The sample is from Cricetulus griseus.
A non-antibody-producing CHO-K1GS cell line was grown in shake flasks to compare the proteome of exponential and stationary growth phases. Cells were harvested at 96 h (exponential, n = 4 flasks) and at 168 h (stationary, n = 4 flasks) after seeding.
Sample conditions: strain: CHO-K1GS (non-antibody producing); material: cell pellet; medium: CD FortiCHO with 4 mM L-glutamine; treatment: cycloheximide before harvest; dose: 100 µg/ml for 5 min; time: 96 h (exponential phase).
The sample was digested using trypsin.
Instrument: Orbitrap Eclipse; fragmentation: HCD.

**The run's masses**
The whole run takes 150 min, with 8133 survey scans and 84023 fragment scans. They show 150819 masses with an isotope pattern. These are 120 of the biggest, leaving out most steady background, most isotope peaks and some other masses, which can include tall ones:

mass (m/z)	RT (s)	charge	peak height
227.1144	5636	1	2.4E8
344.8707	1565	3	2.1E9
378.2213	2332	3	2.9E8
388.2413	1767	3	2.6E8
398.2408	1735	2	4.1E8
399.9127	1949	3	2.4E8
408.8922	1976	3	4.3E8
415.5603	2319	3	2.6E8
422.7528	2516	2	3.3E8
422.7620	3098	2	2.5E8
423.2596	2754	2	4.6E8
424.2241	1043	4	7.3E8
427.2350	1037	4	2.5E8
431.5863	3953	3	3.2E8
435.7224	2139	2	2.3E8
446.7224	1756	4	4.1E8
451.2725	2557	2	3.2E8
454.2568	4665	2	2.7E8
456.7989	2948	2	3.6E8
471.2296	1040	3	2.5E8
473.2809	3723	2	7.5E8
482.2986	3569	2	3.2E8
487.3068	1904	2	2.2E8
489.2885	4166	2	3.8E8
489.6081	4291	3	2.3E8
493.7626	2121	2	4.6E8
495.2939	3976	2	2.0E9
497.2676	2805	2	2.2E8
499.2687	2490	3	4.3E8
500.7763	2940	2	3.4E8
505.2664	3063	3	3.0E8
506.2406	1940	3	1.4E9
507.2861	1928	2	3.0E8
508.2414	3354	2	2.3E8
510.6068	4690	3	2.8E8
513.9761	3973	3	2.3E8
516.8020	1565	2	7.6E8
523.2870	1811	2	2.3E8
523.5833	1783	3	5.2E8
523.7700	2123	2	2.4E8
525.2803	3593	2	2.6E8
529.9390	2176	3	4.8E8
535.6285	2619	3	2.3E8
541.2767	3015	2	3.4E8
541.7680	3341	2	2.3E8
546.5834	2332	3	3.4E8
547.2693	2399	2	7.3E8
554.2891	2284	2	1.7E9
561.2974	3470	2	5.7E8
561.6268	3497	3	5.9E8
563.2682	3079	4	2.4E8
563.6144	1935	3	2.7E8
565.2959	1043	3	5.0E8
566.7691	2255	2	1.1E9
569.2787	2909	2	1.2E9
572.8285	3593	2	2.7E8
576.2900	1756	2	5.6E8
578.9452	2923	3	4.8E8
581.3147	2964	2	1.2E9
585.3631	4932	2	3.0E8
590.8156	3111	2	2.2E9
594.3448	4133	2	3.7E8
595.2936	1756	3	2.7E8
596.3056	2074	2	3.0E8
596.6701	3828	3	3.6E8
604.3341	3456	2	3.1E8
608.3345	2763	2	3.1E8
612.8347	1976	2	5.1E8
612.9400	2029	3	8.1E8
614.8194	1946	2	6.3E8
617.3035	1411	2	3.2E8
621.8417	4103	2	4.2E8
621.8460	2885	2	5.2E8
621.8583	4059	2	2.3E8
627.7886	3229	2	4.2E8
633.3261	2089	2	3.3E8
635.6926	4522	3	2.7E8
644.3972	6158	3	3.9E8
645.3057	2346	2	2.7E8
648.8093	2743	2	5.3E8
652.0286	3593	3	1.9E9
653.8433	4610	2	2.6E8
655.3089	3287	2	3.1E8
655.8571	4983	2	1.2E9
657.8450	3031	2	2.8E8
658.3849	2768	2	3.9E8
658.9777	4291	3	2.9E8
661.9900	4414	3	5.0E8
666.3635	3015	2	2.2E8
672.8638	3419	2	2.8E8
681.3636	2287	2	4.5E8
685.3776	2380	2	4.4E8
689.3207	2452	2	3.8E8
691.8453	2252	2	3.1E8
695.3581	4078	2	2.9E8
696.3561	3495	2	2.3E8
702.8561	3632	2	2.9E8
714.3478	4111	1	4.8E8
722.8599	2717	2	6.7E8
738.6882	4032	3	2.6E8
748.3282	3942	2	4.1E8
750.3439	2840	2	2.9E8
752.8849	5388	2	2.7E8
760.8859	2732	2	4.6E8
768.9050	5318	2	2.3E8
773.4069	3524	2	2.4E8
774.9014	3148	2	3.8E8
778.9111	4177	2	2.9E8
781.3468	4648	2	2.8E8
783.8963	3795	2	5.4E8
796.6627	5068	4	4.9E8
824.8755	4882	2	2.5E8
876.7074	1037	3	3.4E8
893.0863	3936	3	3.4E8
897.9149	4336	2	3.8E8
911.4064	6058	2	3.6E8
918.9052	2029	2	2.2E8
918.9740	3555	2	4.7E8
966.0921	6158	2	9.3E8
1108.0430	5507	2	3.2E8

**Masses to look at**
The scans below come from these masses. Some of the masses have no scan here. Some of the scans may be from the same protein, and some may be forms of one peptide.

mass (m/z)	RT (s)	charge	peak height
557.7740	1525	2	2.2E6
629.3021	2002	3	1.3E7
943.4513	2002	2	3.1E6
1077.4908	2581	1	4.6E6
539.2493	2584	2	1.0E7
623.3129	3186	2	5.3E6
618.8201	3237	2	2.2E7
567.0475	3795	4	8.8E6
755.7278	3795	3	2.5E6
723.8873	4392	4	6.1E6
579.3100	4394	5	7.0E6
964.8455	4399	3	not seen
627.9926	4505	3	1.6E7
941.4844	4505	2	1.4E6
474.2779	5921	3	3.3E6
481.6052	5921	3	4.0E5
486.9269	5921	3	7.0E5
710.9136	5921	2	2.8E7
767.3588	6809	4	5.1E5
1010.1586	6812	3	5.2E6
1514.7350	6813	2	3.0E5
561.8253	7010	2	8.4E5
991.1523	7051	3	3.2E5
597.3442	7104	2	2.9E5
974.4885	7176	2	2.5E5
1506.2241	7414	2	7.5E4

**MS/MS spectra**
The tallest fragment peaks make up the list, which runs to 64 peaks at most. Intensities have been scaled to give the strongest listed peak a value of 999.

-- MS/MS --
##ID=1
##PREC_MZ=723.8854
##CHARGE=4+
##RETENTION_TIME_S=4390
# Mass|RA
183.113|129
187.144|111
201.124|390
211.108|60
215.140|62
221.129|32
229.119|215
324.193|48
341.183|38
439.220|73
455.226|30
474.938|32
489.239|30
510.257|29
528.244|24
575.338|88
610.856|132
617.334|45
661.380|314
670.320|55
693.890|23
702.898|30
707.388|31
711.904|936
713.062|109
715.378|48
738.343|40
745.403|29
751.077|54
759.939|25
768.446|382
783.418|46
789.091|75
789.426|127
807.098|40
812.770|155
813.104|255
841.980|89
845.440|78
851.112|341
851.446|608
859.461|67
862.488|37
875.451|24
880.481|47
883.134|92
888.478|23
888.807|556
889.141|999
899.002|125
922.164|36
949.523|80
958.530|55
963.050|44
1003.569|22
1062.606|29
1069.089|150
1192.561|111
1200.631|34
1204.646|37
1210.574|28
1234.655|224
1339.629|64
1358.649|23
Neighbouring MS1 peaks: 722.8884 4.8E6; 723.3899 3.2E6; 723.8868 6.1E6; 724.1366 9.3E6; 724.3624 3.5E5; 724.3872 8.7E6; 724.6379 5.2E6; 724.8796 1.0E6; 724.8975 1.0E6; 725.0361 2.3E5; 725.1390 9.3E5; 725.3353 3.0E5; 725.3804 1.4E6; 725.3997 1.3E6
Best match: EVLDANNPDKNFLTTAIRPHGIFGPR (very high)
Peak identities: [(187.144, "internal LT-CO"), (201.124, "a2"), (211.108, "b2-H2O"), (215.140, "internal LT"), (229.119, "b2"), (324.193, "b3-H2O"), (341.183, "internal PDK"), (439.220, "b4-H2O"), (455.226, "internal NPDK"), (474.938, "y13+++"), (510.257, "b5-H2O"), (575.338, "y10++"), (610.856, "y11++"), (661.380, "y12++"), (670.320, "b12-H2O++"), (702.898, "y13-H2O++"), (711.904, "y13++"), (713.062, "y19+++"), (715.378, "internal PDKNFL"), (738.343, "b7-H2O"), (751.077, "y20+++"), (759.939, "y14-NH3++"), (768.446, "y14++"), (789.091, "y21+++"), (789.426, "y21+++ iso1"), (812.770, "y22+++"), (813.104, "y22+++ iso1"), (841.980, "y15++"), (851.112, "y23+++"), (851.446, "y23+++ iso1"), (880.481, "y8"), (888.807, "y24+++"), (889.141, "y24+++ iso1"), (899.002, "y16++"), (963.050, "y17++"), (1069.089, "y19++"), (1192.561, "b11-H2O"), (1200.631, "b22-NH3++"), (1210.574, "b11"), (1339.629, "b12-H2O")]

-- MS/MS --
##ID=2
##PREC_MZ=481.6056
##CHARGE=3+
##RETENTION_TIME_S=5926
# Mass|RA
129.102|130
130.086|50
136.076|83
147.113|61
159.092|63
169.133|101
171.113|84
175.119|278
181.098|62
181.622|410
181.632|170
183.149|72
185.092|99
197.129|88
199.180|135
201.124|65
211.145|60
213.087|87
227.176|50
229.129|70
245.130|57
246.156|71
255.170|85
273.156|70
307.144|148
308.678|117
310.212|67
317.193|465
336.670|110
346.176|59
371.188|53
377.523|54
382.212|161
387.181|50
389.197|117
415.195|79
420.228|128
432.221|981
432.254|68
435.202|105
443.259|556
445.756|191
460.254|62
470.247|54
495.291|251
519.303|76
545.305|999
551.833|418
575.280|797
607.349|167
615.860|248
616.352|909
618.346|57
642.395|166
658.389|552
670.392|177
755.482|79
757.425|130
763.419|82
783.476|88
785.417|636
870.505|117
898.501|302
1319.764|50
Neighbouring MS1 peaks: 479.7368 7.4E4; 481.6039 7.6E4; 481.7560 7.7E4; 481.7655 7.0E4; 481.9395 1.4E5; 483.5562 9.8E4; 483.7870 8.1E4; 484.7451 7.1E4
Best match: unknown

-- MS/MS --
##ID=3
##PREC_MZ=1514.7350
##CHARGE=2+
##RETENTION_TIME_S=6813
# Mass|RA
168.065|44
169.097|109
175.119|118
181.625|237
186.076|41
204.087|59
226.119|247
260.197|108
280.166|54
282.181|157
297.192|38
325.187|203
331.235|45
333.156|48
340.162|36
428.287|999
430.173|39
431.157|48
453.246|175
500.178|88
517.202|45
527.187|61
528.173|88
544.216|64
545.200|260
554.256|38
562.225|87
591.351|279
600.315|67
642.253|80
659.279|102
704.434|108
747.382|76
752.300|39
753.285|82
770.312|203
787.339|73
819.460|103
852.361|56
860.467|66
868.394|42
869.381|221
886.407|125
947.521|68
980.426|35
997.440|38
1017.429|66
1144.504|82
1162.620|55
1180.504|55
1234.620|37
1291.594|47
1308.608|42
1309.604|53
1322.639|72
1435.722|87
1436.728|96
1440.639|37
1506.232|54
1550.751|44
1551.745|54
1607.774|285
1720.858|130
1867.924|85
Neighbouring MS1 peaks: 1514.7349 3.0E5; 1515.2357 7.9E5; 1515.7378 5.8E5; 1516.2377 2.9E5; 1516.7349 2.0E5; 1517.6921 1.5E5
Best match: QGFDNPQVQFFIGDLC[Carbamidomethyl]SQQDLYPALK (very high)
Peak identities: [(169.097, "internal PA"), (226.119, "internal PQ"), (260.197, "y2"), (282.181, "internal PAL"), (325.187, "internal PQV"), (331.235, "y3"), (333.156, "b3"), (340.162, "internal NPQ"), (428.287, "y4"), (430.173, "b4-H2O"), (431.157, "b4-NH3"), (453.246, "internal PQVQ"), (544.216, "b5-H2O"), (545.200, "b5-NH3"), (562.225, "b5"), (591.351, "y5"), (600.315, "internal PQVQF"), (642.253, "b6-NH3"), (659.279, "b6"), (704.434, "y6"), (747.382, "internal PQVQFF"), (770.312, "b7-NH3"), (787.339, "b7"), (819.460, "y7"), (868.394, "b8-H2O"), (869.381, "b8-NH3"), (886.407, "b8"), (947.521, "y8"), (997.440, "b9-NH3"), (1144.504, "b10-NH3"), (1162.620, "y10"), (1308.608, "b11"), (1309.604, "b11 iso1"), (1322.639, "y11"), (1435.722, "y12"), (1436.728, "y12 iso1"), (1550.751, "y13"), (1551.745, "y13 iso1"), (1607.774, "y14"), (1720.858, "y15"), (1867.924, "y16")]

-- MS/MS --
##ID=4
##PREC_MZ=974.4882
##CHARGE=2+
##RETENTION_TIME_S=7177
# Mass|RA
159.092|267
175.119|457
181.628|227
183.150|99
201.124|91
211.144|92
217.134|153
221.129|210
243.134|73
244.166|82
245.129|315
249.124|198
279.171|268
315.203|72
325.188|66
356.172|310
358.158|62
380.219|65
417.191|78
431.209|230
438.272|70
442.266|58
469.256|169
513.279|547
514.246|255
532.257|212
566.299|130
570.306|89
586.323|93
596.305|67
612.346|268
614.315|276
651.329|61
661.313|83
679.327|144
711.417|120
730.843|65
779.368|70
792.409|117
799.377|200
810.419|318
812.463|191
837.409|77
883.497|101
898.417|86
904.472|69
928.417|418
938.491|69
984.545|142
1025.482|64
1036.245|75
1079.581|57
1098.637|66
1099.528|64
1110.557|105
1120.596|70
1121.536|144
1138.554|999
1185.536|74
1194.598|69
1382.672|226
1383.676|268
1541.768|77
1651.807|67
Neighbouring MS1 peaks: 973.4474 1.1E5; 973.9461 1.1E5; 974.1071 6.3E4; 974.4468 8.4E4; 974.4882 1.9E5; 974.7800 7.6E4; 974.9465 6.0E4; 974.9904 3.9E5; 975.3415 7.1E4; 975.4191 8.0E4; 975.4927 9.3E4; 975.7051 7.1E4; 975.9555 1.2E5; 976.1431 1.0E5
Best match: AFHITNDEPIPFWTFL (very high)
Peak identities: [(159.092, "Imm-W"), (279.171, "y2"), (356.172, "b3"), (380.219, "y3"), (431.209, "internal PFW"), (469.256, "b4"), (532.257, "internal PFWT"), (566.299, "y4"), (570.306, "b5"), (679.327, "internal PFWTF"), (792.409, "y6-H2O"), (799.377, "b7"), (810.419, "y6"), (928.417, "b8"), (1110.557, "a10"), (1121.536, "b10-NH3"), (1138.554, "b10"), (1382.672, "b12"), (1383.676, "b12 iso1")]

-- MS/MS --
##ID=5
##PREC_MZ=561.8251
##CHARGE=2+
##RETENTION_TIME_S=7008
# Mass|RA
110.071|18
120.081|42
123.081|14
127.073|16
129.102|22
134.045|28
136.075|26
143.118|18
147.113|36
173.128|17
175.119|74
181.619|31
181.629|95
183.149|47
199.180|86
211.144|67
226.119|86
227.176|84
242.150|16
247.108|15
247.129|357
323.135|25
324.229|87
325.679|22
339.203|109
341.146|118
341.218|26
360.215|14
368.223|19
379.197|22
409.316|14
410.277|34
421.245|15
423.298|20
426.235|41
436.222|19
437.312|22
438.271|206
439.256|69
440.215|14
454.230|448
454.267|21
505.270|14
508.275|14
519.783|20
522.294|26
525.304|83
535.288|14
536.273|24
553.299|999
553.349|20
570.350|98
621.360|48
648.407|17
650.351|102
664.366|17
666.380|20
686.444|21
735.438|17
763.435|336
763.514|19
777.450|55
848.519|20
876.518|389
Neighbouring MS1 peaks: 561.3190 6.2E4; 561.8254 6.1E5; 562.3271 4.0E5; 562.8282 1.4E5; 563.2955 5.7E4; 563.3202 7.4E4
Best match: DPQLVPILID (very high)
Peak identities: [(134.045, "y1"), (183.149, "internal PI-CO"), (199.180, "internal IL-CO"), (211.144, "internal PI"), (226.119, "internal PQ"), (227.176, "internal IL"), (242.150, "internal QL"), (247.129, "y2"), (323.135, "b3-H2O"), (324.229, "internal PIL"), (339.203, "internal PQL"), (341.146, "b3"), (341.218, "internal QLV"), (360.215, "y3"), (423.298, "internal LVPI"), (426.235, "a4"), (436.222, "b4-H2O"), (437.312, "internal PILI"), (438.271, "internal PQLV"), (454.230, "b4"), (525.304, "a5"), (535.288, "b5-H2O"), (536.273, "b5-NH3"), (553.299, "b5"), (570.350, "y5"), (648.407, "internal PQLVPI"), (650.351, "b6"), (735.438, "a7"), (763.435, "b7"), (848.519, "a8"), (876.518, "b8")]

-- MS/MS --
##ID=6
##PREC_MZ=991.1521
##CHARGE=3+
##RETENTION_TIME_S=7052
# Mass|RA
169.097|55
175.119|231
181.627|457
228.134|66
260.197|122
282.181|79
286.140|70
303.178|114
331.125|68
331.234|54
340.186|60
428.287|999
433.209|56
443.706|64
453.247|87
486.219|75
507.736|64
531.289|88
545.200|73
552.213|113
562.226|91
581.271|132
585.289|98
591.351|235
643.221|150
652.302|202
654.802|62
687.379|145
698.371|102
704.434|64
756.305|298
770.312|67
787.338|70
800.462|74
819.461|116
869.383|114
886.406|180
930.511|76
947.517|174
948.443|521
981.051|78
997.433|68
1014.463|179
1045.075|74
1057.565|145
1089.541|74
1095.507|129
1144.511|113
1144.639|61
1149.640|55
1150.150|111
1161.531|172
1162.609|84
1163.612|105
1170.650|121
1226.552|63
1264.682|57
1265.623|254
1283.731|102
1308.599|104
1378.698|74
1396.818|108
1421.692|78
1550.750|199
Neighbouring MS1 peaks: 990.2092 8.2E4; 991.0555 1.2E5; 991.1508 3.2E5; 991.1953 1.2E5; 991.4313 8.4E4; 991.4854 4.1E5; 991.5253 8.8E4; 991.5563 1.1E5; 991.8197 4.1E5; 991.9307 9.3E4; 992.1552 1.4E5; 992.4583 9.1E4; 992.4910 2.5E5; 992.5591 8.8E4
Against scan 3, this peptide measures about 57.02 Da lighter. The peaks in common include scan 3's y2, y3, y4, y5, y6, y7, y8 and y10. Moved by the same mass: that scan's y11 to 1265.623, y12 to 1378.698, y14 to 1550.750.
Best match: QGFDNPQVQFFIGDLCSQQDLYPALK (very high)
Peak identities: [(169.097, "internal PA"), (228.134, "internal QV"), (260.197, "y2"), (282.181, "internal PAL"), (286.140, "internal IGD"), (331.234, "y3"), (428.287, "y4"), (433.209, "internal FIGD"), (453.247, "internal PQVQ"), (545.200, "b5-NH3"), (562.226, "b5"), (591.351, "y5"), (704.434, "y6"), (770.312, "b7-NH3"), (787.338, "b7"), (819.461, "y7"), (869.383, "b8-NH3"), (886.406, "b8"), (947.517, "y8"), (997.433, "b9-NH3"), (1014.463, "b9"), (1057.565, "y9-H2O"), (1144.511, "b10-NH3"), (1161.531, "b10"), (1162.609, "y10"), (1163.612, "y10 iso1"), (1265.623, "y11"), (1308.599, "b11"), (1378.698, "y12"), (1421.692, "b12"), (1550.750, "y14")]

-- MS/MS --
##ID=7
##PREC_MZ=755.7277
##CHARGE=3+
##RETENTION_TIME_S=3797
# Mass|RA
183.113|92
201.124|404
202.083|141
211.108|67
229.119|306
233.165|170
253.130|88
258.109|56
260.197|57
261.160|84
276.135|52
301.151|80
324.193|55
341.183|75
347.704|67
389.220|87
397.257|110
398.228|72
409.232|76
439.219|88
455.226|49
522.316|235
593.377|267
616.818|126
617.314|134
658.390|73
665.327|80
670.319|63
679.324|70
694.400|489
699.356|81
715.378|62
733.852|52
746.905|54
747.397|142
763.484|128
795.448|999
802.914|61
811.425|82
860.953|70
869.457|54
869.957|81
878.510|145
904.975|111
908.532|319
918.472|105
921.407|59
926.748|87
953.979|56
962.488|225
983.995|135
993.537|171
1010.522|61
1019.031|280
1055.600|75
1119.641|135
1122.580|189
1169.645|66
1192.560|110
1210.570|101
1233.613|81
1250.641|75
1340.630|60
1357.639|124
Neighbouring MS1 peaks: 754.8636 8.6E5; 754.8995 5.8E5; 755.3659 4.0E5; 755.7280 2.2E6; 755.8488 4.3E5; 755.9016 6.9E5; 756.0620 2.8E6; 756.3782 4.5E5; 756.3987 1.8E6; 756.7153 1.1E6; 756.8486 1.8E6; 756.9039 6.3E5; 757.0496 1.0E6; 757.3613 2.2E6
Against scan 1, this peptide measures about 627.35 Da lighter. The peaks in common include scan 1's b2 and b11. Shifted by that mass, divided by the ion's charge: that scan's y8 to 253.130 (y2 here), y12++ to 347.704 (y6++ here), y13++ to 398.228 (y7++ here).
Best match: EVLDANNPDKNFLTTAIRPH (very high)
Peak identities: [(201.124, "a2"), (211.108, "b2-H2O"), (229.119, "b2"), (233.165, "internal FL-CO"), (253.130, "y2"), (261.160, "internal FL"), (324.193, "b3-H2O"), (341.183, "internal PDK"), (347.704, "y6++"), (389.220, "y7-H2O++"), (398.228, "y7++"), (409.232, "y3"), (439.219, "b4-H2O"), (455.226, "internal NPDK"), (522.316, "y4"), (670.319, "b12-H2O++"), (679.324, "b12++"), (694.400, "y6"), (715.378, "internal PDKNFL"), (746.905, "y13-NH3++"), (795.448, "y7"), (869.457, "y15++"), (869.957, "y15++ iso1"), (904.975, "y16++"), (908.532, "y8"), (953.979, "y17-NH3++"), (962.488, "y17++"), (1010.522, "y18-NH3++"), (1019.031, "y18++"), (1055.600, "y9"), (1169.645, "y10"), (1192.560, "b11-H2O"), (1210.570, "b11"), (1357.639, "b12")]

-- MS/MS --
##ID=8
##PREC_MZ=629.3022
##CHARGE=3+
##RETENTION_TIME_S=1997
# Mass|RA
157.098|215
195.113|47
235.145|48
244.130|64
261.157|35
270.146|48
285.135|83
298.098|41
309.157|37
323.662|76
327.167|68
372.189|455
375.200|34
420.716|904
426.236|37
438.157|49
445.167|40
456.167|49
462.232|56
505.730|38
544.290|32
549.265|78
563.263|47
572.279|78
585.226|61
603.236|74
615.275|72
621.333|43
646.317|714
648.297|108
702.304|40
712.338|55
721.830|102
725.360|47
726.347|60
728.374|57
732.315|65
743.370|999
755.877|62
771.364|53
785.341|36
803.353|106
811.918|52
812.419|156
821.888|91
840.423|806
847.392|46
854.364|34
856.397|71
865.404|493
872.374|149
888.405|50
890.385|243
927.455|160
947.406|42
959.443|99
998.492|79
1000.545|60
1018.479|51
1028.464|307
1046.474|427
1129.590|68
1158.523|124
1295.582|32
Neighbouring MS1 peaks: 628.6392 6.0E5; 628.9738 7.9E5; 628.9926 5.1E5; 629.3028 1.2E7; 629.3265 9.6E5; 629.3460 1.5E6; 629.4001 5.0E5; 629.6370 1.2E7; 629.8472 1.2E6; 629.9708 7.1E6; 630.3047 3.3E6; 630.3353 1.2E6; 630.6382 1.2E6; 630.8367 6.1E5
Best match: GVSTVFHC[Carbamidomethyl]ASPPPSSNNK (very high)
Peak identities: [(157.098, "b2"), (195.113, "internal PP"), (244.130, "b3"), (261.157, "y2"), (285.135, "internal FH"), (298.098, "internal HC[Carbamidomethyl]"), (323.662, "y6++"), (327.167, "b4-H2O"), (372.189, "y7++"), (375.200, "y3"), (420.716, "y8++"), (426.236, "b5-H2O"), (445.167, "internal FHC[Carbamidomethyl]"), (456.167, "internal HC[Carbamidomethyl]AS"), (462.232, "y4"), (549.265, "y5"), (563.263, "b11-H2O++"), (646.317, "y6"), (648.297, "y12++"), (721.830, "y13++"), (725.360, "y7-H2O"), (726.347, "y7-NH3"), (728.374, "b7"), (743.370, "y7"), (771.364, "y14++"), (821.888, "y15++"), (840.423, "y8"), (856.397, "y16-H2O++"), (865.404, "y16++"), (888.405, "b8"), (927.455, "y9"), (959.443, "b9"), (998.492, "y10"), (1018.479, "a10"), (1028.464, "b10-H2O"), (1046.474, "b10"), (1158.523, "y11"), (1295.582, "y12")]

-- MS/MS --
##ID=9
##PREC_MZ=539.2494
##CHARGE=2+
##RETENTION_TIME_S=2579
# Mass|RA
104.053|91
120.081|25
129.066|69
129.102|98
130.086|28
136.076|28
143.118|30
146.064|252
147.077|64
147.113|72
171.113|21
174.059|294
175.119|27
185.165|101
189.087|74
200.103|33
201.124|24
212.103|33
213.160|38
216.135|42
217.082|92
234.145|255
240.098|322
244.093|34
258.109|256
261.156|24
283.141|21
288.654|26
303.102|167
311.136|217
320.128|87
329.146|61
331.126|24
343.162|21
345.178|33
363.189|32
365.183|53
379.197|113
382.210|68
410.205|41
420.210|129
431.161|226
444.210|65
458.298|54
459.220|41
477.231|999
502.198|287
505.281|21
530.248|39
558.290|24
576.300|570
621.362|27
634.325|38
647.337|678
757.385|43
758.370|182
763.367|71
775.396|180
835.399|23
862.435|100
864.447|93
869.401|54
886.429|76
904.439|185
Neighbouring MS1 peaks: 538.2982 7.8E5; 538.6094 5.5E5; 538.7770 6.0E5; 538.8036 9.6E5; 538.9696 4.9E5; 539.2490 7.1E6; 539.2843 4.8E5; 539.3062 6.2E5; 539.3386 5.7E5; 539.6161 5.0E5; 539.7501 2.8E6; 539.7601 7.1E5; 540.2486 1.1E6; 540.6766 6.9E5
Best match: [Acetyl]-MEQAVGGESK (very high)
Peak identities: [(104.053, "Imm-M"), (129.102, "y1-H2O"), (130.086, "y1-NH3"), (143.118, "internal AV-CO"), (146.064, "a1"), (147.113, "y1"), (171.113, "internal AV"), (174.059, "b1"), (189.087, "internal ES-CO"), (200.103, "internal QA"), (216.135, "y2-H2O"), (217.082, "internal ES"), (234.145, "y2"), (240.098, "internal EQ-H2O"), (244.093, "internal GGE"), (258.109, "internal EQ"), (288.654, "y6++"), (303.102, "b2"), (311.136, "internal EQA-H2O"), (329.146, "internal EQA"), (331.126, "internal GGES"), (343.162, "internal VGGE"), (345.178, "y3-H2O"), (363.189, "y3"), (379.197, "y8-H2O++"), (420.210, "y4"), (431.161, "b3"), (444.210, "y9-NH3++"), (459.220, "y5-H2O"), (477.231, "y5"), (502.198, "b4"), (530.248, "p-H2O++"), (558.290, "y6-H2O"), (576.300, "y6"), (647.337, "y7"), (757.385, "y8-H2O"), (758.370, "y8-NH3"), (775.396, "y8"), (886.429, "y9-H2O"), (904.439, "y9")]

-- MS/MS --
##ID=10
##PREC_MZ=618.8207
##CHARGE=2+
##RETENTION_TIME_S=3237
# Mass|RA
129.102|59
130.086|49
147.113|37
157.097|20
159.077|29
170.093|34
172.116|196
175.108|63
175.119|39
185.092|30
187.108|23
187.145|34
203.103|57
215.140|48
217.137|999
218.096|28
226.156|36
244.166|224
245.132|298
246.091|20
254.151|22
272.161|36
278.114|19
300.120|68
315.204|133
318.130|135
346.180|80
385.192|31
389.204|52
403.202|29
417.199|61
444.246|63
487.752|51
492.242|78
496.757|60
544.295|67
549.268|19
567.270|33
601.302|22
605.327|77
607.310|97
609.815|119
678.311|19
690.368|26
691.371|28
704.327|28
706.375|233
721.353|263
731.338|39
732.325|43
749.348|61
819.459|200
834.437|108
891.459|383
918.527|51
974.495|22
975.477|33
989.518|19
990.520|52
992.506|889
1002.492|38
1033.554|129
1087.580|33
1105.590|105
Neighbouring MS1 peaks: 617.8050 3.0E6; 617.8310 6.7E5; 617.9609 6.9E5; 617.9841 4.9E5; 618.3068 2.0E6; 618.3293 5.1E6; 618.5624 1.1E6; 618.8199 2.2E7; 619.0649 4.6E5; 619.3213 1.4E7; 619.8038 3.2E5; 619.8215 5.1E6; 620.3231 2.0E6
Best match: MLTGLNYEAPK (very high)
Peak identities: [(129.102, "y1-H2O"), (130.086, "y1-NH3"), (147.113, "y1"), (159.077, "internal TG"), (187.145, "internal LT-CO"), (215.140, "internal LT"), (217.137, "a2"), (226.156, "y2-H2O"), (244.166, "y2"), (245.132, "b2"), (254.151, "internal LTG-H2O"), (272.161, "internal LTG"), (278.114, "internal NY"), (315.204, "y3"), (346.180, "b3"), (385.192, "b4-H2O"), (403.202, "b4"), (444.246, "y4"), (487.752, "y9-H2O++"), (496.757, "y9++"), (544.295, "y10-H2O++"), (607.310, "y5"), (609.815, "p-H2O++"), (704.327, "y6-NH3"), (721.353, "y6"), (834.437, "y7"), (891.459, "y8"), (974.495, "y9-H2O"), (992.506, "y9"), (1087.580, "y10-H2O"), (1105.590, "y10")]
Probable second peptide in the scan: TTDVLTITTDR (2+, m/z 618.33): y1 175.119, b2 203.103, b3 318.130, b4 417.199, y4 492.242, y5 605.327, y6 706.375, y7 819.459, y8 918.527, y9 1033.554

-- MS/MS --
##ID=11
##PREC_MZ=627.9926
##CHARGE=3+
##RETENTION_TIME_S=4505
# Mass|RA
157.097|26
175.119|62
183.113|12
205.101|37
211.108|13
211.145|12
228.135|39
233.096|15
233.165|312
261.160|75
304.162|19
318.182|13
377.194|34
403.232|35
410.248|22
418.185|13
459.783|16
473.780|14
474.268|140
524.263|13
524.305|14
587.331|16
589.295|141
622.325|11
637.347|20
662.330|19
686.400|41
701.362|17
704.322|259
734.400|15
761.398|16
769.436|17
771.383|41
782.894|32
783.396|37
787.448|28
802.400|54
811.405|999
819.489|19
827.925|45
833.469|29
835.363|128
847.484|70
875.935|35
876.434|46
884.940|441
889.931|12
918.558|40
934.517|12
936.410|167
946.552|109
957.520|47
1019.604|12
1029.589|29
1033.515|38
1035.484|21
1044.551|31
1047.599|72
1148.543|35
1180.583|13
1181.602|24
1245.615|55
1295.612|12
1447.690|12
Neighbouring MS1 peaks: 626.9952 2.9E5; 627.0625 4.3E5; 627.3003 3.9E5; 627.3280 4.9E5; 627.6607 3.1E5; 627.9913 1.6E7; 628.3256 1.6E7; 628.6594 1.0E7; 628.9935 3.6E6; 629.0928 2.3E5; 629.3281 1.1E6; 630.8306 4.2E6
Best match: LFGYRPLVTMDDAVER (very high)
Peak identities: [(175.119, "y1"), (205.101, "internal TM-CO"), (211.145, "internal PL"), (233.096, "internal TM"), (233.165, "a2"), (261.160, "b2"), (304.162, "y2"), (318.182, "b3"), (377.194, "internal GYR"), (403.232, "y3"), (418.185, "y7++"), (473.780, "b8++"), (474.268, "y4"), (524.263, "internal FGYR"), (524.305, "b9++"), (589.295, "y5"), (637.347, "b5"), (701.362, "y12++"), (704.322, "y6"), (734.400, "b6"), (782.894, "y13++"), (783.396, "y13++ iso1"), (802.400, "y14-H2O++"), (811.405, "y14++"), (819.489, "a7"), (835.363, "y7"), (847.484, "b7"), (875.935, "y15-H2O++"), (876.434, "y15-NH3++"), (884.940, "y15++"), (918.558, "a8"), (936.410, "y8"), (946.552, "b8"), (1019.604, "a9"), (1029.589, "b9-H2O"), (1035.484, "y9"), (1047.599, "b9"), (1245.615, "y11")]
Probable second peptide in the scan: LNLSC[Carbamidomethyl]IHSPVVNELMR (3+, m/z 628.00): b2 228.135, y5 662.330, y6 761.398, y8 957.520, y9 1044.551

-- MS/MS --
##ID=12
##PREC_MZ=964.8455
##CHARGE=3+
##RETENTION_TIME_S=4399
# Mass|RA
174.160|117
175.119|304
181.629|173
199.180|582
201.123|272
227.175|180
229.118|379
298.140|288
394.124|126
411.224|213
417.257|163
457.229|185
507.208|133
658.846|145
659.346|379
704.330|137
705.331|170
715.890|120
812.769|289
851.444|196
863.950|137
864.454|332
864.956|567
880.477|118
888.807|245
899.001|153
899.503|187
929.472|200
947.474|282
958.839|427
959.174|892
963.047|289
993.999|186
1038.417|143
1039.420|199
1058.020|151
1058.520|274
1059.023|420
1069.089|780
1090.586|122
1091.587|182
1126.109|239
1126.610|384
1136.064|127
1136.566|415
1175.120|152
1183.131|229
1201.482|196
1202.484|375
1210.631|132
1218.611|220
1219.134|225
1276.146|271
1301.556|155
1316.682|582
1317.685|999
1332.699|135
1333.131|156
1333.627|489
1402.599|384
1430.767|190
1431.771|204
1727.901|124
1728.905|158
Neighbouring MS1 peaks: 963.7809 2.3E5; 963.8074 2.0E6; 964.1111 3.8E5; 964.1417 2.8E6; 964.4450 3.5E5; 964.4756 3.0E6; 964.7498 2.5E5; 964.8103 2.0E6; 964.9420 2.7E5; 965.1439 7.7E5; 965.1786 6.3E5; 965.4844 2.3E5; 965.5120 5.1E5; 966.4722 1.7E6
The same neutral mass as scan 1, at another charge and at about the same time. Shared peaks include scan 1's b2, y8, y16++, y17++, y19++ and y24+++.
Best match: EVLDANNPDKNFLTTAIRPHGIFGPR (high)
Peak identities: [(175.119, "y1"), (201.123, "a2"), (229.118, "b2"), (457.229, "b4"), (880.477, "y8"), (888.807, "y24+++"), (899.001, "y16++"), (899.503, "y16++ iso1"), (958.839, "p-H2O+++"), (959.174, "p-NH3+++"), (963.047, "y17++"), (1069.089, "y19++"), (1126.109, "y20++"), (1126.610, "y20++ iso1"), (1183.131, "y21++"), (1332.699, "y24++")]

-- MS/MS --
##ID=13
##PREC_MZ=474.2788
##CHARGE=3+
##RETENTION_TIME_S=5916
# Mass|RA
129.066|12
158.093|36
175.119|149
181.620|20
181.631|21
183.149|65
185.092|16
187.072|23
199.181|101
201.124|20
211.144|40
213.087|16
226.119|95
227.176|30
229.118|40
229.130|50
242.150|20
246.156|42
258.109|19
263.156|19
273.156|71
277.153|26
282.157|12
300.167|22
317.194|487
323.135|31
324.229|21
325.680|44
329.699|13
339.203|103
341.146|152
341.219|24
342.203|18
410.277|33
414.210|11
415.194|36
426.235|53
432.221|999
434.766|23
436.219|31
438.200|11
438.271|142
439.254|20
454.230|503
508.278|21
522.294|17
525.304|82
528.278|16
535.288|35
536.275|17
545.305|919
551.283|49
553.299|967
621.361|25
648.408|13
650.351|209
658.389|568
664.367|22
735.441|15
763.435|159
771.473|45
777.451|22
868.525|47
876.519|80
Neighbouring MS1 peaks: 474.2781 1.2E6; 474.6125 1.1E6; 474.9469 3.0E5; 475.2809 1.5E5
Against scan 5, this peptide measures about 298.18 Da heavier. Shared peaks include that scan's b3, b4, b5, b6, b7 and b8. Shifted by that mass: that scan's y1 to 432.221 (y4 here), y2 to 545.305 (y5 here), y3 to 658.389 (y6 here), y5 to 868.525 (y8 here).
Best match: DPQLVPILIDAAR (very high)
Peak identities: [(158.093, "y1-NH3"), (175.119, "y1"), (183.149, "internal PI-CO"), (185.092, "a2"), (187.072, "internal DA"), (199.181, "internal IL-CO"), (201.124, "internal ID-CO"), (211.144, "internal PI"), (213.087, "b2"), (226.119, "internal PQ"), (227.176, "internal IL"), (229.118, "internal ID"), (229.130, "y2-NH3"), (242.150, "internal QL"), (246.156, "y2"), (258.109, "internal DAA"), (273.156, "y5++"), (300.167, "y3-NH3"), (317.194, "y3"), (323.135, "b3-H2O"), (324.229, "internal PIL"), (329.699, "y6++"), (339.203, "internal PQL"), (341.146, "b3"), (341.219, "internal QLV"), (342.203, "internal LID"), (414.210, "y4-H2O"), (415.194, "y4-NH3"), (426.235, "a4"), (432.221, "y4"), (434.766, "y8++"), (436.219, "b4-H2O"), (438.271, "internal PQLV"), (454.230, "b4"), (525.304, "a5"), (528.278, "y5-NH3"), (535.288, "b5-H2O"), (536.275, "b5-NH3"), (545.305, "y5"), (553.299, "b5"), (648.408, "internal PQLVPI"), (650.351, "b6"), (658.389, "y6"), (735.441, "a7"), (763.435, "b7"), (771.473, "y7"), (868.525, "y8"), (876.519, "b8")]

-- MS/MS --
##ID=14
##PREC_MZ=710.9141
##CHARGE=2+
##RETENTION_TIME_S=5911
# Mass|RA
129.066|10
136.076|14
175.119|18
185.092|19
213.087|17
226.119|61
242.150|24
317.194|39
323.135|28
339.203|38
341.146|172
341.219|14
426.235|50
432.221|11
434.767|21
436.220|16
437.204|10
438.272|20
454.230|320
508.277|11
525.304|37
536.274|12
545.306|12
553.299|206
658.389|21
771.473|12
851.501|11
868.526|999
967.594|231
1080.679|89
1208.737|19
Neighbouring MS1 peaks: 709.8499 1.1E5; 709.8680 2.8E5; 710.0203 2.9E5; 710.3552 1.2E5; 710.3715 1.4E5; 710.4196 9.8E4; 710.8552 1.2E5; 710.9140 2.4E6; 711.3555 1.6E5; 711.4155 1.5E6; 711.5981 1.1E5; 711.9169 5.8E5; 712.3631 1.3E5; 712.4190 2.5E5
The same neutral mass as scan 13, in a different charge state and at about the same time. Recurring here: that scan's y1, y3, y4, y5, y6, y7, y8 and y8++.
Best match: DPQLVPILIDAAR (very high)
Peak identities: [(175.119, "y1"), (185.092, "a2"), (213.087, "b2"), (226.119, "internal PQ"), (242.150, "internal QL"), (317.194, "y3"), (323.135, "b3-H2O"), (339.203, "internal PQL"), (341.146, "b3"), (341.219, "internal QLV"), (426.235, "a4"), (432.221, "y4"), (434.767, "y8++"), (436.220, "b4-H2O"), (437.204, "b4-NH3"), (438.272, "internal PQLV"), (454.230, "b4"), (525.304, "a5"), (536.274, "b5-NH3"), (545.306, "y5"), (553.299, "b5"), (658.389, "y6"), (771.473, "y7"), (851.501, "y8-NH3"), (868.526, "y8"), (967.594, "y9"), (1080.679, "y10"), (1208.737, "y11")]

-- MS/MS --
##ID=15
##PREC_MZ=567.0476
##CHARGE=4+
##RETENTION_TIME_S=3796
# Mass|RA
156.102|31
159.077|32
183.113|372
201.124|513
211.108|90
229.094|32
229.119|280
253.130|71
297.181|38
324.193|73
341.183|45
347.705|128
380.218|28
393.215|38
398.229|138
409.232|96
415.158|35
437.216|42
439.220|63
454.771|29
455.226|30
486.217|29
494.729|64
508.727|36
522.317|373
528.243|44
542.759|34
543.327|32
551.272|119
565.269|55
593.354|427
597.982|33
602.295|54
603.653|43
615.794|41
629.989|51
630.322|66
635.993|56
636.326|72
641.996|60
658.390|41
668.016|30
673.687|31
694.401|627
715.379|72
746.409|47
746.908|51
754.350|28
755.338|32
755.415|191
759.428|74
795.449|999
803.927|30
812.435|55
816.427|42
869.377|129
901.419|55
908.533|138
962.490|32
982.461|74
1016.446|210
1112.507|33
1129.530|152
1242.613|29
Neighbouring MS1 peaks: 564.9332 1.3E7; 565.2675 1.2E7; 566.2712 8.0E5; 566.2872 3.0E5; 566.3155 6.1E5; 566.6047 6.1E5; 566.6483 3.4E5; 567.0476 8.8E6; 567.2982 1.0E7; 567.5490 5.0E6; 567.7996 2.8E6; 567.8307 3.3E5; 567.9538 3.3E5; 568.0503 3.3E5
Same neutral mass as scan 7, at another charge and at about the same time. The peaks in common include that scan's y3, y4, y6, y6++, y7, y7++, y8 and y17++.
Best match: EVLDANNPDKNFLTTAIRPH (very high)
Peak identities: [(201.124, "a2"), (211.108, "b2-H2O"), (229.094, "internal NN"), (229.119, "b2"), (253.130, "y2"), (297.181, "y5++"), (324.193, "b3-H2O"), (341.183, "internal PDK"), (347.705, "y6++"), (398.229, "y7++"), (409.232, "y3"), (415.158, "internal DANN"), (439.220, "b4-H2O"), (454.771, "y8++"), (455.226, "internal NPDK"), (522.317, "y4"), (593.354, "y5"), (602.295, "internal PDKNF"), (603.653, "y16+++"), (641.996, "y17+++"), (694.401, "y6"), (715.379, "internal PDKNFL"), (746.409, "y13-H2O++"), (746.908, "y13-NH3++"), (755.415, "y13++"), (795.449, "y7"), (803.927, "y14-NH3++"), (812.435, "y14++"), (908.533, "y8"), (962.490, "y17++")]

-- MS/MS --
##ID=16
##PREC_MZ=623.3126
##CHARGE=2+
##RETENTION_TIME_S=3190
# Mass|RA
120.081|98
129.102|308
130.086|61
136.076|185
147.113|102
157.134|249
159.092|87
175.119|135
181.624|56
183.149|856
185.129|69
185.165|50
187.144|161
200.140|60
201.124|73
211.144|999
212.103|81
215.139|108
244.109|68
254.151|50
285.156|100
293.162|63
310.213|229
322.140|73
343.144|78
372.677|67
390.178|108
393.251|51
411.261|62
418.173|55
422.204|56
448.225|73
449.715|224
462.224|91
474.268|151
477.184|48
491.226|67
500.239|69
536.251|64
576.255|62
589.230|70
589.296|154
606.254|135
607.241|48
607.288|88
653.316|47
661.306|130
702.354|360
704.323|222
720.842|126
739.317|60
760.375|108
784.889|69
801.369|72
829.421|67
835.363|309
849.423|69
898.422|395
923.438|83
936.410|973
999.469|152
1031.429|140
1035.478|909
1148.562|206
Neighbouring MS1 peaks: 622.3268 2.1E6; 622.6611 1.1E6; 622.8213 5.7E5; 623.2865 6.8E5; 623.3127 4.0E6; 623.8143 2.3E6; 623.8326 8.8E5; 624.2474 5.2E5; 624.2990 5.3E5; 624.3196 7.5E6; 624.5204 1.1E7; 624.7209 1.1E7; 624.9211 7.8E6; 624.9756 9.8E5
Against scan 11, this peptide measures about 636.35 Da lighter. The peaks in common include scan 11's y1, y4, y5, y6, y7, y8 and y9. Shifted by that mass: scan 11's b7 to 211.144 (b2 here), b8 to 310.213 (b3 here), b9 to 411.261 (b4 here).
Best match: PLVTMDDAVER (very high)
Peak identities: [(175.119, "y1"), (183.149, "a2"), (201.124, "internal VT"), (211.144, "b2"), (310.213, "b3"), (393.251, "b4-H2O"), (411.261, "b4"), (474.268, "y4"), (589.296, "y5"), (704.323, "y6"), (835.363, "y7"), (936.410, "y8"), (1035.478, "y9"), (1148.562, "y10")]

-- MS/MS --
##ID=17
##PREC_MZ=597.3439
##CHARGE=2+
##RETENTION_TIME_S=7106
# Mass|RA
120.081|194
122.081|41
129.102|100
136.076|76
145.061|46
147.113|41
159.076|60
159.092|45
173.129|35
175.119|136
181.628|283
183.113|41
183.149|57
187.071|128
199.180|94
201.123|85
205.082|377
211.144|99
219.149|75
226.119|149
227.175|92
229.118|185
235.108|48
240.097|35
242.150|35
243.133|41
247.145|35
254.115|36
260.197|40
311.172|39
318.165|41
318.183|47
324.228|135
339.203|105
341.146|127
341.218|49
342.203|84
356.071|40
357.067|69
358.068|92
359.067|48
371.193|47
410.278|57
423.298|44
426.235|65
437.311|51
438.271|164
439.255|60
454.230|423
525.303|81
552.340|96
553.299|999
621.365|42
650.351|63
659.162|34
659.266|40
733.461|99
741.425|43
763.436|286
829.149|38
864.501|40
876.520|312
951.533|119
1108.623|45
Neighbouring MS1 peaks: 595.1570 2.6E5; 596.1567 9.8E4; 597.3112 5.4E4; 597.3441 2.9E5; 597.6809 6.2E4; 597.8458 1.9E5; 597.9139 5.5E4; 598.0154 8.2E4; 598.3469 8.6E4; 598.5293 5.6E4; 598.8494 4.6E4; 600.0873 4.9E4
Relative to scan 5, the neutral mass is about 71.04 Da heavier. The peaks in common include scan 5's b3, b4, b5, b6, b7 and b8. Moved by the same mass: scan 5's y1 to 205.082 (y2 here), y2 to 318.165 (y3 here).
Best match: DPQLVPILIDA (very high)
Peak identities: [(183.149, "internal PI-CO"), (187.071, "y2-H2O"), (199.180, "internal IL-CO"), (201.123, "internal ID-CO"), (205.082, "y2"), (211.144, "internal PI"), (226.119, "internal PQ"), (227.175, "internal IL"), (229.118, "internal ID"), (242.150, "internal QL"), (318.165, "y3"), (324.228, "internal PIL"), (339.203, "internal PQL"), (341.146, "b3"), (341.218, "internal QLV"), (342.203, "internal LID"), (423.298, "internal LVPI"), (426.235, "a4"), (437.311, "internal PILI"), (438.271, "internal PQLV"), (454.230, "b4"), (525.303, "a5"), (552.340, "internal PILID"), (553.299, "b5"), (650.351, "b6"), (763.436, "b7"), (876.520, "b8")]

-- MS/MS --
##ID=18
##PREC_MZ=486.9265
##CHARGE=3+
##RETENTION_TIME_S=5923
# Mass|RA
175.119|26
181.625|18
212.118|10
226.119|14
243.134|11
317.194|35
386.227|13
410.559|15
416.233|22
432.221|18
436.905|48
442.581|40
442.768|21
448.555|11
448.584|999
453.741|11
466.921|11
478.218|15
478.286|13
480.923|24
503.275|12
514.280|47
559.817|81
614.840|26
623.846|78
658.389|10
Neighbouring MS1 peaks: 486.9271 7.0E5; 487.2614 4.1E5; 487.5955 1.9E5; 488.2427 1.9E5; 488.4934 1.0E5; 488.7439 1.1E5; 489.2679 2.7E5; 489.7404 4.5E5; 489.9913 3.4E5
Best match: no confident match

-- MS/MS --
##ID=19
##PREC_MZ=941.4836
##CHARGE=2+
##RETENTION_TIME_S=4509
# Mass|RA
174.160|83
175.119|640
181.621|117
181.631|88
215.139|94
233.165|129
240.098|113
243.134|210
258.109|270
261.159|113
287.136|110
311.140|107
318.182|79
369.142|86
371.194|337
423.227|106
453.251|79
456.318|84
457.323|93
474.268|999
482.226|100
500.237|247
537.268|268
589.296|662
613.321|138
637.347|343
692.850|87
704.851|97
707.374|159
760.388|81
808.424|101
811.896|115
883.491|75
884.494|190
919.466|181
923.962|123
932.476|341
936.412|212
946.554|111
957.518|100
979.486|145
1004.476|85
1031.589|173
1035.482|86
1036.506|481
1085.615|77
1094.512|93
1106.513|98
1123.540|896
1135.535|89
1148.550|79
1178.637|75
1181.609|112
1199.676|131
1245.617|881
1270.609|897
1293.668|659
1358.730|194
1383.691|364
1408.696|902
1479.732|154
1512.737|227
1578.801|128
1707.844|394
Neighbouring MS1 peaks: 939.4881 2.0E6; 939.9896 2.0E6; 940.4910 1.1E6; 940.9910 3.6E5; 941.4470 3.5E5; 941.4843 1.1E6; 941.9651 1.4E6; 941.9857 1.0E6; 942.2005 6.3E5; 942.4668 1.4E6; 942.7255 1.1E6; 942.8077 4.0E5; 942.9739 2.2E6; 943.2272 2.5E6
The same neutral mass as scan 11, in a different charge state and at about the same time. Shared peaks include that scan's b5, b8, y1, y4, y5, y8, y9 and y11.
Best match: LFGYRPLVTMDDAVER (very high)
Peak identities: [(175.119, "y1"), (233.165, "a2"), (261.159, "b2"), (287.136, "y2-NH3"), (318.182, "b3"), (474.268, "y4"), (589.296, "y5"), (637.347, "b5"), (692.850, "y12-NH3++"), (704.851, "b12++"), (932.476, "p-H2O++"), (936.412, "y8"), (946.554, "b8"), (1035.482, "y9"), (1178.637, "b10"), (1245.617, "y11"), (1293.668, "b11"), (1408.696, "b12"), (1479.732, "b13"), (1578.801, "b14"), (1707.844, "b15")]
Probable second peptide in the scan: LEQELFSGGNTGINFEK (2+, m/z 941.97): b2 243.134, b3 371.194, y3 423.227, b4 500.237, y4 537.268, b5 613.321, y6 707.374, b6 760.388, y7 808.424, y9 979.486, y10 1036.506, y11 1123.540, y12 1270.609, y13 1383.691, y14 1512.737

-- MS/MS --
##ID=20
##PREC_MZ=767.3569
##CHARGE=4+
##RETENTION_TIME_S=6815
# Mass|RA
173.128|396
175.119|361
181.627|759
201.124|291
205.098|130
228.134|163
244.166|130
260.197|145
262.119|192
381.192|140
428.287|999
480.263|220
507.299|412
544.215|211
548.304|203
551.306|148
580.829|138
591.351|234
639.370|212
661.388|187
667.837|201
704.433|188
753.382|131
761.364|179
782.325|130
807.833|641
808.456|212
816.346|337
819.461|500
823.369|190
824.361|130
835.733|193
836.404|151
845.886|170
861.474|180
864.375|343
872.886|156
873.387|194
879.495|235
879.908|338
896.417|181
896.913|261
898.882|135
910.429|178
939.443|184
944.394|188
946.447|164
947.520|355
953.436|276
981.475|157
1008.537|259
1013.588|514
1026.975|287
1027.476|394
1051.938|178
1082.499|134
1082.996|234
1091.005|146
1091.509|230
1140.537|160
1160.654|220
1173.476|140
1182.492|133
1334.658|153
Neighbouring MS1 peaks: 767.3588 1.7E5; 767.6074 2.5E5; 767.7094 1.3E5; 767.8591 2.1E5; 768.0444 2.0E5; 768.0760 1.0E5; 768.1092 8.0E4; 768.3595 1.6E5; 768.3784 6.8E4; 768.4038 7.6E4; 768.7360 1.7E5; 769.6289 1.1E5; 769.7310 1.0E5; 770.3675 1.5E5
Best match: QGFDNPQVQFFIGDLC[Carbamidomethyl]SQQDLYPALK, carrying a calcium ion in place of two protons (+37.947 Da) at an undetermined site (low)
Peak identities: [(260.197, "y2"), (428.287, "y4"), (544.215, "b5-H2O"), (591.351, "y5"), (704.433, "y6"), (819.461, "y7"), (823.369, "y14++"), (879.908, "y15++"), (947.520, "y8"), (953.436, "y16++"), (1026.975, "y17++"), (1027.476, "y17++ iso1"), (1082.499, "y18-NH3++"), (1082.996, "y18-NH3++ iso1"), (1091.005, "y18++"), (1091.509, "y18++ iso1"), (1140.537, "y19++")]

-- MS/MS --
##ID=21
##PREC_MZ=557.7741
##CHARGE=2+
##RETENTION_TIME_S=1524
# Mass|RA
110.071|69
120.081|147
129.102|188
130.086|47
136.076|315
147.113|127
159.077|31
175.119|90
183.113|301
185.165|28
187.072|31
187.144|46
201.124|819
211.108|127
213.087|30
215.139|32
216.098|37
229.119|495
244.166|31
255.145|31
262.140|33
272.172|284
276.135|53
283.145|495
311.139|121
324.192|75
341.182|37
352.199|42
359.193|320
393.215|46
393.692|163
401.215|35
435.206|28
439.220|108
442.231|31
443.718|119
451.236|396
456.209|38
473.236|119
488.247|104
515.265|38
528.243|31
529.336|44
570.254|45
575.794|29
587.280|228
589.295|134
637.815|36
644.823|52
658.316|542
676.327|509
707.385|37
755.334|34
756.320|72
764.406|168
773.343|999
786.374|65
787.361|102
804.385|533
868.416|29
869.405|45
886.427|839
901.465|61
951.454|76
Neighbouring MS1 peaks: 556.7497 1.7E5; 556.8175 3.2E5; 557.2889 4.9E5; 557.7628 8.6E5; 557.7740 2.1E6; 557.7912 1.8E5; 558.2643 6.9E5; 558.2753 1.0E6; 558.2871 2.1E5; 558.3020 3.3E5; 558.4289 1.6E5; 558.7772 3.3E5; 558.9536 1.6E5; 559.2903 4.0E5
Best match: EVLDANNPDK (very high)
Peak identities: [(129.102, "y1-H2O"), (130.086, "y1-NH3"), (147.113, "y1"), (159.077, "internal DA-CO"), (187.072, "internal DA"), (201.124, "a2"), (211.108, "b2-H2O"), (213.087, "internal PD"), (229.119, "b2"), (262.140, "y2"), (324.192, "b3-H2O"), (341.182, "y3-H2O"), (359.193, "y3"), (435.206, "y8-NH3++"), (439.220, "b4-H2O"), (443.718, "y8++"), (456.209, "y4-NH3"), (473.236, "y4"), (570.254, "y5-NH3"), (587.280, "y5"), (658.316, "y6"), (755.334, "y7-H2O"), (756.320, "y7-NH3"), (773.343, "y7"), (868.416, "y8-H2O"), (869.405, "y8-NH3"), (886.427, "y8")]

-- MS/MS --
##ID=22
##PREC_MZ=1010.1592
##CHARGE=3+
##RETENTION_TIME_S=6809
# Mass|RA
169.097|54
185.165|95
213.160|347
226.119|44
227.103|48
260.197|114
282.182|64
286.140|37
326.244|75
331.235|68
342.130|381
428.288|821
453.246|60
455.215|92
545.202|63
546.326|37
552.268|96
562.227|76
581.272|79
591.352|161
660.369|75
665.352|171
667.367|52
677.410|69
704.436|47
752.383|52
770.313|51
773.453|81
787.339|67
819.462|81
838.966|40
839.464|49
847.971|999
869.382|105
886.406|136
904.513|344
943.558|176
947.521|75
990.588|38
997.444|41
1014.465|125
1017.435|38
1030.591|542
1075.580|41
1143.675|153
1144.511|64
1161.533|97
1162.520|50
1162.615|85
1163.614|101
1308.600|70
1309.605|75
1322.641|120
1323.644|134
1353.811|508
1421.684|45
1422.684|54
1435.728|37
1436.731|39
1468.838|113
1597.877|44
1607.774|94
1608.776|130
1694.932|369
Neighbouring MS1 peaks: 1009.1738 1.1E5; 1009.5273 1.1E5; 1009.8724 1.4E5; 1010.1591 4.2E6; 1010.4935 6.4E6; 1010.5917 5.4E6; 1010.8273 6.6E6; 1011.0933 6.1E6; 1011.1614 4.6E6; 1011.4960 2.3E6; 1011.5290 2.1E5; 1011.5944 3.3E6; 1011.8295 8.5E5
Same neutral mass as scan 3, at another charge and at about the same time. Recurring here: scan 3's y5, y6, y7, y8, y10, y11, y12 and y14.
Best match: QGFDNPQVQFFIGDLC[Carbamidomethyl]SQQDLYPALK (very high)
Peak identities: [(260.197, "y2"), (282.182, "internal PAL"), (286.140, "internal IGD"), (331.235, "y3"), (428.288, "y4"), (453.246, "internal PQVQ"), (545.202, "b5-NH3"), (562.227, "b5"), (591.352, "y5"), (704.436, "y6"), (770.313, "b7-NH3"), (787.339, "b7"), (819.462, "y7"), (869.382, "b8-NH3"), (886.406, "b8"), (947.521, "y8"), (997.444, "b9-NH3"), (1014.465, "b9"), (1075.580, "y9"), (1144.511, "b10-NH3"), (1161.533, "b10"), (1162.615, "y10"), (1163.614, "y10 iso1"), (1308.600, "b11"), (1309.605, "b11 iso1"), (1322.641, "y11"), (1323.644, "y11 iso1"), (1421.684, "b12"), (1422.684, "b12 iso1"), (1435.728, "y12"), (1436.731, "y12 iso1"), (1607.774, "y14"), (1608.776, "y14 iso1")]
Probable second peptide in the scan: VLLPEDPLISGLLNSQALK (2+, m/z 1010.59): b2 213.160, b3 326.244, y5 546.326, y6 660.369, b6 667.367, y7 773.453, y9 943.558, b9 990.588, y10 1030.591, y11 1143.675, y13 1353.811, y14 1468.838, y15 1597.877, y16 1694.932

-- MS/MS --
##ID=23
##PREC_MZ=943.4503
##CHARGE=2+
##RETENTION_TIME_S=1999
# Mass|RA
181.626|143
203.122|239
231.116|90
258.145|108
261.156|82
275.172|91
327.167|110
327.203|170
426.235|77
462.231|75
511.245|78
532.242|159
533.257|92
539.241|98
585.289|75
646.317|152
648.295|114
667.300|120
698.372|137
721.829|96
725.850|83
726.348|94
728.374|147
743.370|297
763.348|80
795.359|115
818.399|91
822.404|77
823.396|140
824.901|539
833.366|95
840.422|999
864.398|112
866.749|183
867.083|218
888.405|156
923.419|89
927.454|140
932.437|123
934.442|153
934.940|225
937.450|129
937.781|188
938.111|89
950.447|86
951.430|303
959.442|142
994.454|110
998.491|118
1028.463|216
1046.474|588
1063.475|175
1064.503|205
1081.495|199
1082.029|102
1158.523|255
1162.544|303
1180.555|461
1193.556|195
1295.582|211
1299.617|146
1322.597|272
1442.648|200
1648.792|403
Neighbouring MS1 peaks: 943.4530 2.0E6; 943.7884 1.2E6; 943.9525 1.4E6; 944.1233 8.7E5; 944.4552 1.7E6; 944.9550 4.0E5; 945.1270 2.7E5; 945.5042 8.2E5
Same neutral mass as scan 8, at another charge and at about the same time. Shared peaks include that scan's y7, y8, y9, y10, y11, y12, y12++ and y13++.
Best match: GVSTVFHC[Carbamidomethyl]ASPPPSSNNK (very high)
Peak identities: [(261.156, "y2"), (327.167, "b4-H2O"), (426.235, "b5-H2O"), (462.231, "y4"), (532.242, "y5-NH3"), (646.317, "y6"), (648.295, "y12++"), (721.829, "y13++"), (726.348, "y7-NH3"), (728.374, "b7"), (743.370, "y7"), (822.404, "y8-H2O"), (823.396, "y8-NH3"), (840.422, "y8"), (888.405, "b8"), (927.454, "y9"), (934.442, "p-H2O++"), (934.940, "p-NH3++"), (959.442, "b9"), (998.491, "y10"), (1028.463, "b10-H2O"), (1046.474, "b10"), (1158.523, "y11"), (1295.582, "y12"), (1442.648, "y13")]

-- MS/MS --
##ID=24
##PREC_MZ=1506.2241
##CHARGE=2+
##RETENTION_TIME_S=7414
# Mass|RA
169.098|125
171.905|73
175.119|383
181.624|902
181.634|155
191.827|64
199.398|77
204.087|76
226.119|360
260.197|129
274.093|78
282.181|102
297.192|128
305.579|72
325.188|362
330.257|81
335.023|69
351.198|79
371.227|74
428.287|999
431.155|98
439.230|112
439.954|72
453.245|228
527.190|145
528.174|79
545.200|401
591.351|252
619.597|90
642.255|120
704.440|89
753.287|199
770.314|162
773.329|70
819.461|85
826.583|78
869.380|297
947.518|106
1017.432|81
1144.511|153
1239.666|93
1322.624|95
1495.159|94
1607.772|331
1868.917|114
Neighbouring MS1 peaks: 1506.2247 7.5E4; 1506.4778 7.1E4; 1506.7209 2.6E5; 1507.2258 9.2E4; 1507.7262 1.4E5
Relative to scan 3, the neutral mass is about 17.02 Da lighter. Recurring here: that scan's y2, y4, y5, y6, y7, y8 and y14. Moved by the same mass: scan 3's b5 to 545.200, b6 to 642.255, b7 to 770.314, b8 to 869.380.
Best match: [Gln->pyro-Glu]-QGFDNPQVQFFIGDLC[Carbamidomethyl]SQQDLYPALK (very high)
Peak identities: [(169.098, "internal PA"), (226.119, "internal PQ"), (260.197, "y2"), (282.181, "internal PAL"), (325.188, "internal PQV"), (428.287, "y4"), (431.155, "b4"), (439.230, "internal NPQV"), (453.245, "internal PQVQ"), (527.190, "b5-H2O"), (528.174, "b5-NH3"), (545.200, "b5"), (591.351, "y5"), (642.255, "b6"), (704.440, "y6"), (753.287, "b7-NH3"), (770.314, "b7"), (819.461, "y7"), (869.380, "b8"), (947.518, "y8"), (1144.511, "b10"), (1607.772, "y14")]

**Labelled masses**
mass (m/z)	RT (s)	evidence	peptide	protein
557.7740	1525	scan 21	EVLDANNPDK	Nsdhl
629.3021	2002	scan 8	GVSTVFHC[Carbamidomethyl]ASPPPSSNNK	Nsdhl
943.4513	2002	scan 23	GVSTVFHC[Carbamidomethyl]ASPPPSSNNK	Nsdhl
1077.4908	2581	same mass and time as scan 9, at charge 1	[Acetyl]-MEQAVGGESK	Nsdhl
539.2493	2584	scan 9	[Acetyl]-MEQAVGGESK	Nsdhl
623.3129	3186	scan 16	PLVTMDDAVER	Nsdhl
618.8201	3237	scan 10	MLTGLNYEAPK	Nsdhl
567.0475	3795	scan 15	EVLDANNPDKNFLTTAIRPH	Nsdhl
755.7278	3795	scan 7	EVLDANNPDKNFLTTAIRPH	Nsdhl
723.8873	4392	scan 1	EVLDANNPDKNFLTTAIRPHGIFGPR	Nsdhl
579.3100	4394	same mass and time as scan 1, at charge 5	EVLDANNPDKNFLTTAIRPHGIFGPR	Nsdhl
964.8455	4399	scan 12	EVLDANNPDKNFLTTAIRPHGIFGPR	Nsdhl
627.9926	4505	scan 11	LFGYRPLVTMDDAVER	Nsdhl
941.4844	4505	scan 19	LFGYRPLVTMDDAVER	Nsdhl
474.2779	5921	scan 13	DPQLVPILIDAAR	Nsdhl
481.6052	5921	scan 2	unknown	-
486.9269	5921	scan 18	unknown	-
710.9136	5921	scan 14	DPQLVPILIDAAR	Nsdhl
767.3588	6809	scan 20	QGFDNPQVQFFIGDLC[Carbamidomethyl]SQQDLYPALK with a calcium ion in place of two protons (+37.947 Da); the site is not settled (only a guess)	Nsdhl, if the peptide is right
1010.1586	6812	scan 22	QGFDNPQVQFFIGDLC[Carbamidomethyl]SQQDLYPALK	Nsdhl
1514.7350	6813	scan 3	QGFDNPQVQFFIGDLC[Carbamidomethyl]SQQDLYPALK	Nsdhl
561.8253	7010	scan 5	DPQLVPILID	Nsdhl
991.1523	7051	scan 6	QGFDNPQVQFFIGDLCSQQDLYPALK	Nsdhl
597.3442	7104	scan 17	DPQLVPILIDA	Nsdhl
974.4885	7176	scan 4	AFHITNDEPIPFWTFL	Nsdhl
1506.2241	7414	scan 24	[Gln->pyro-Glu]-QGFDNPQVQFFIGDLC[Carbamidomethyl]SQQDLYPALK	Nsdhl

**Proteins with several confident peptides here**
- Scans 1, 3, 4, 5, 6, 7, 8, 9, 10, 11, 12, 13, 14, 15, 16, 17, 19, 21, 22, 23 and 24: 13 peptides of Sterol-4-alpha-carboxylate 3-dehydrogenase, decarboxylating (Nsdhl, A0A8C2M9Y1). These scans cover residues 1-10, 56-99, 167-205, 249-264, 267-277 and 331-346 of its 358 residues. Scan 20 may belong here too.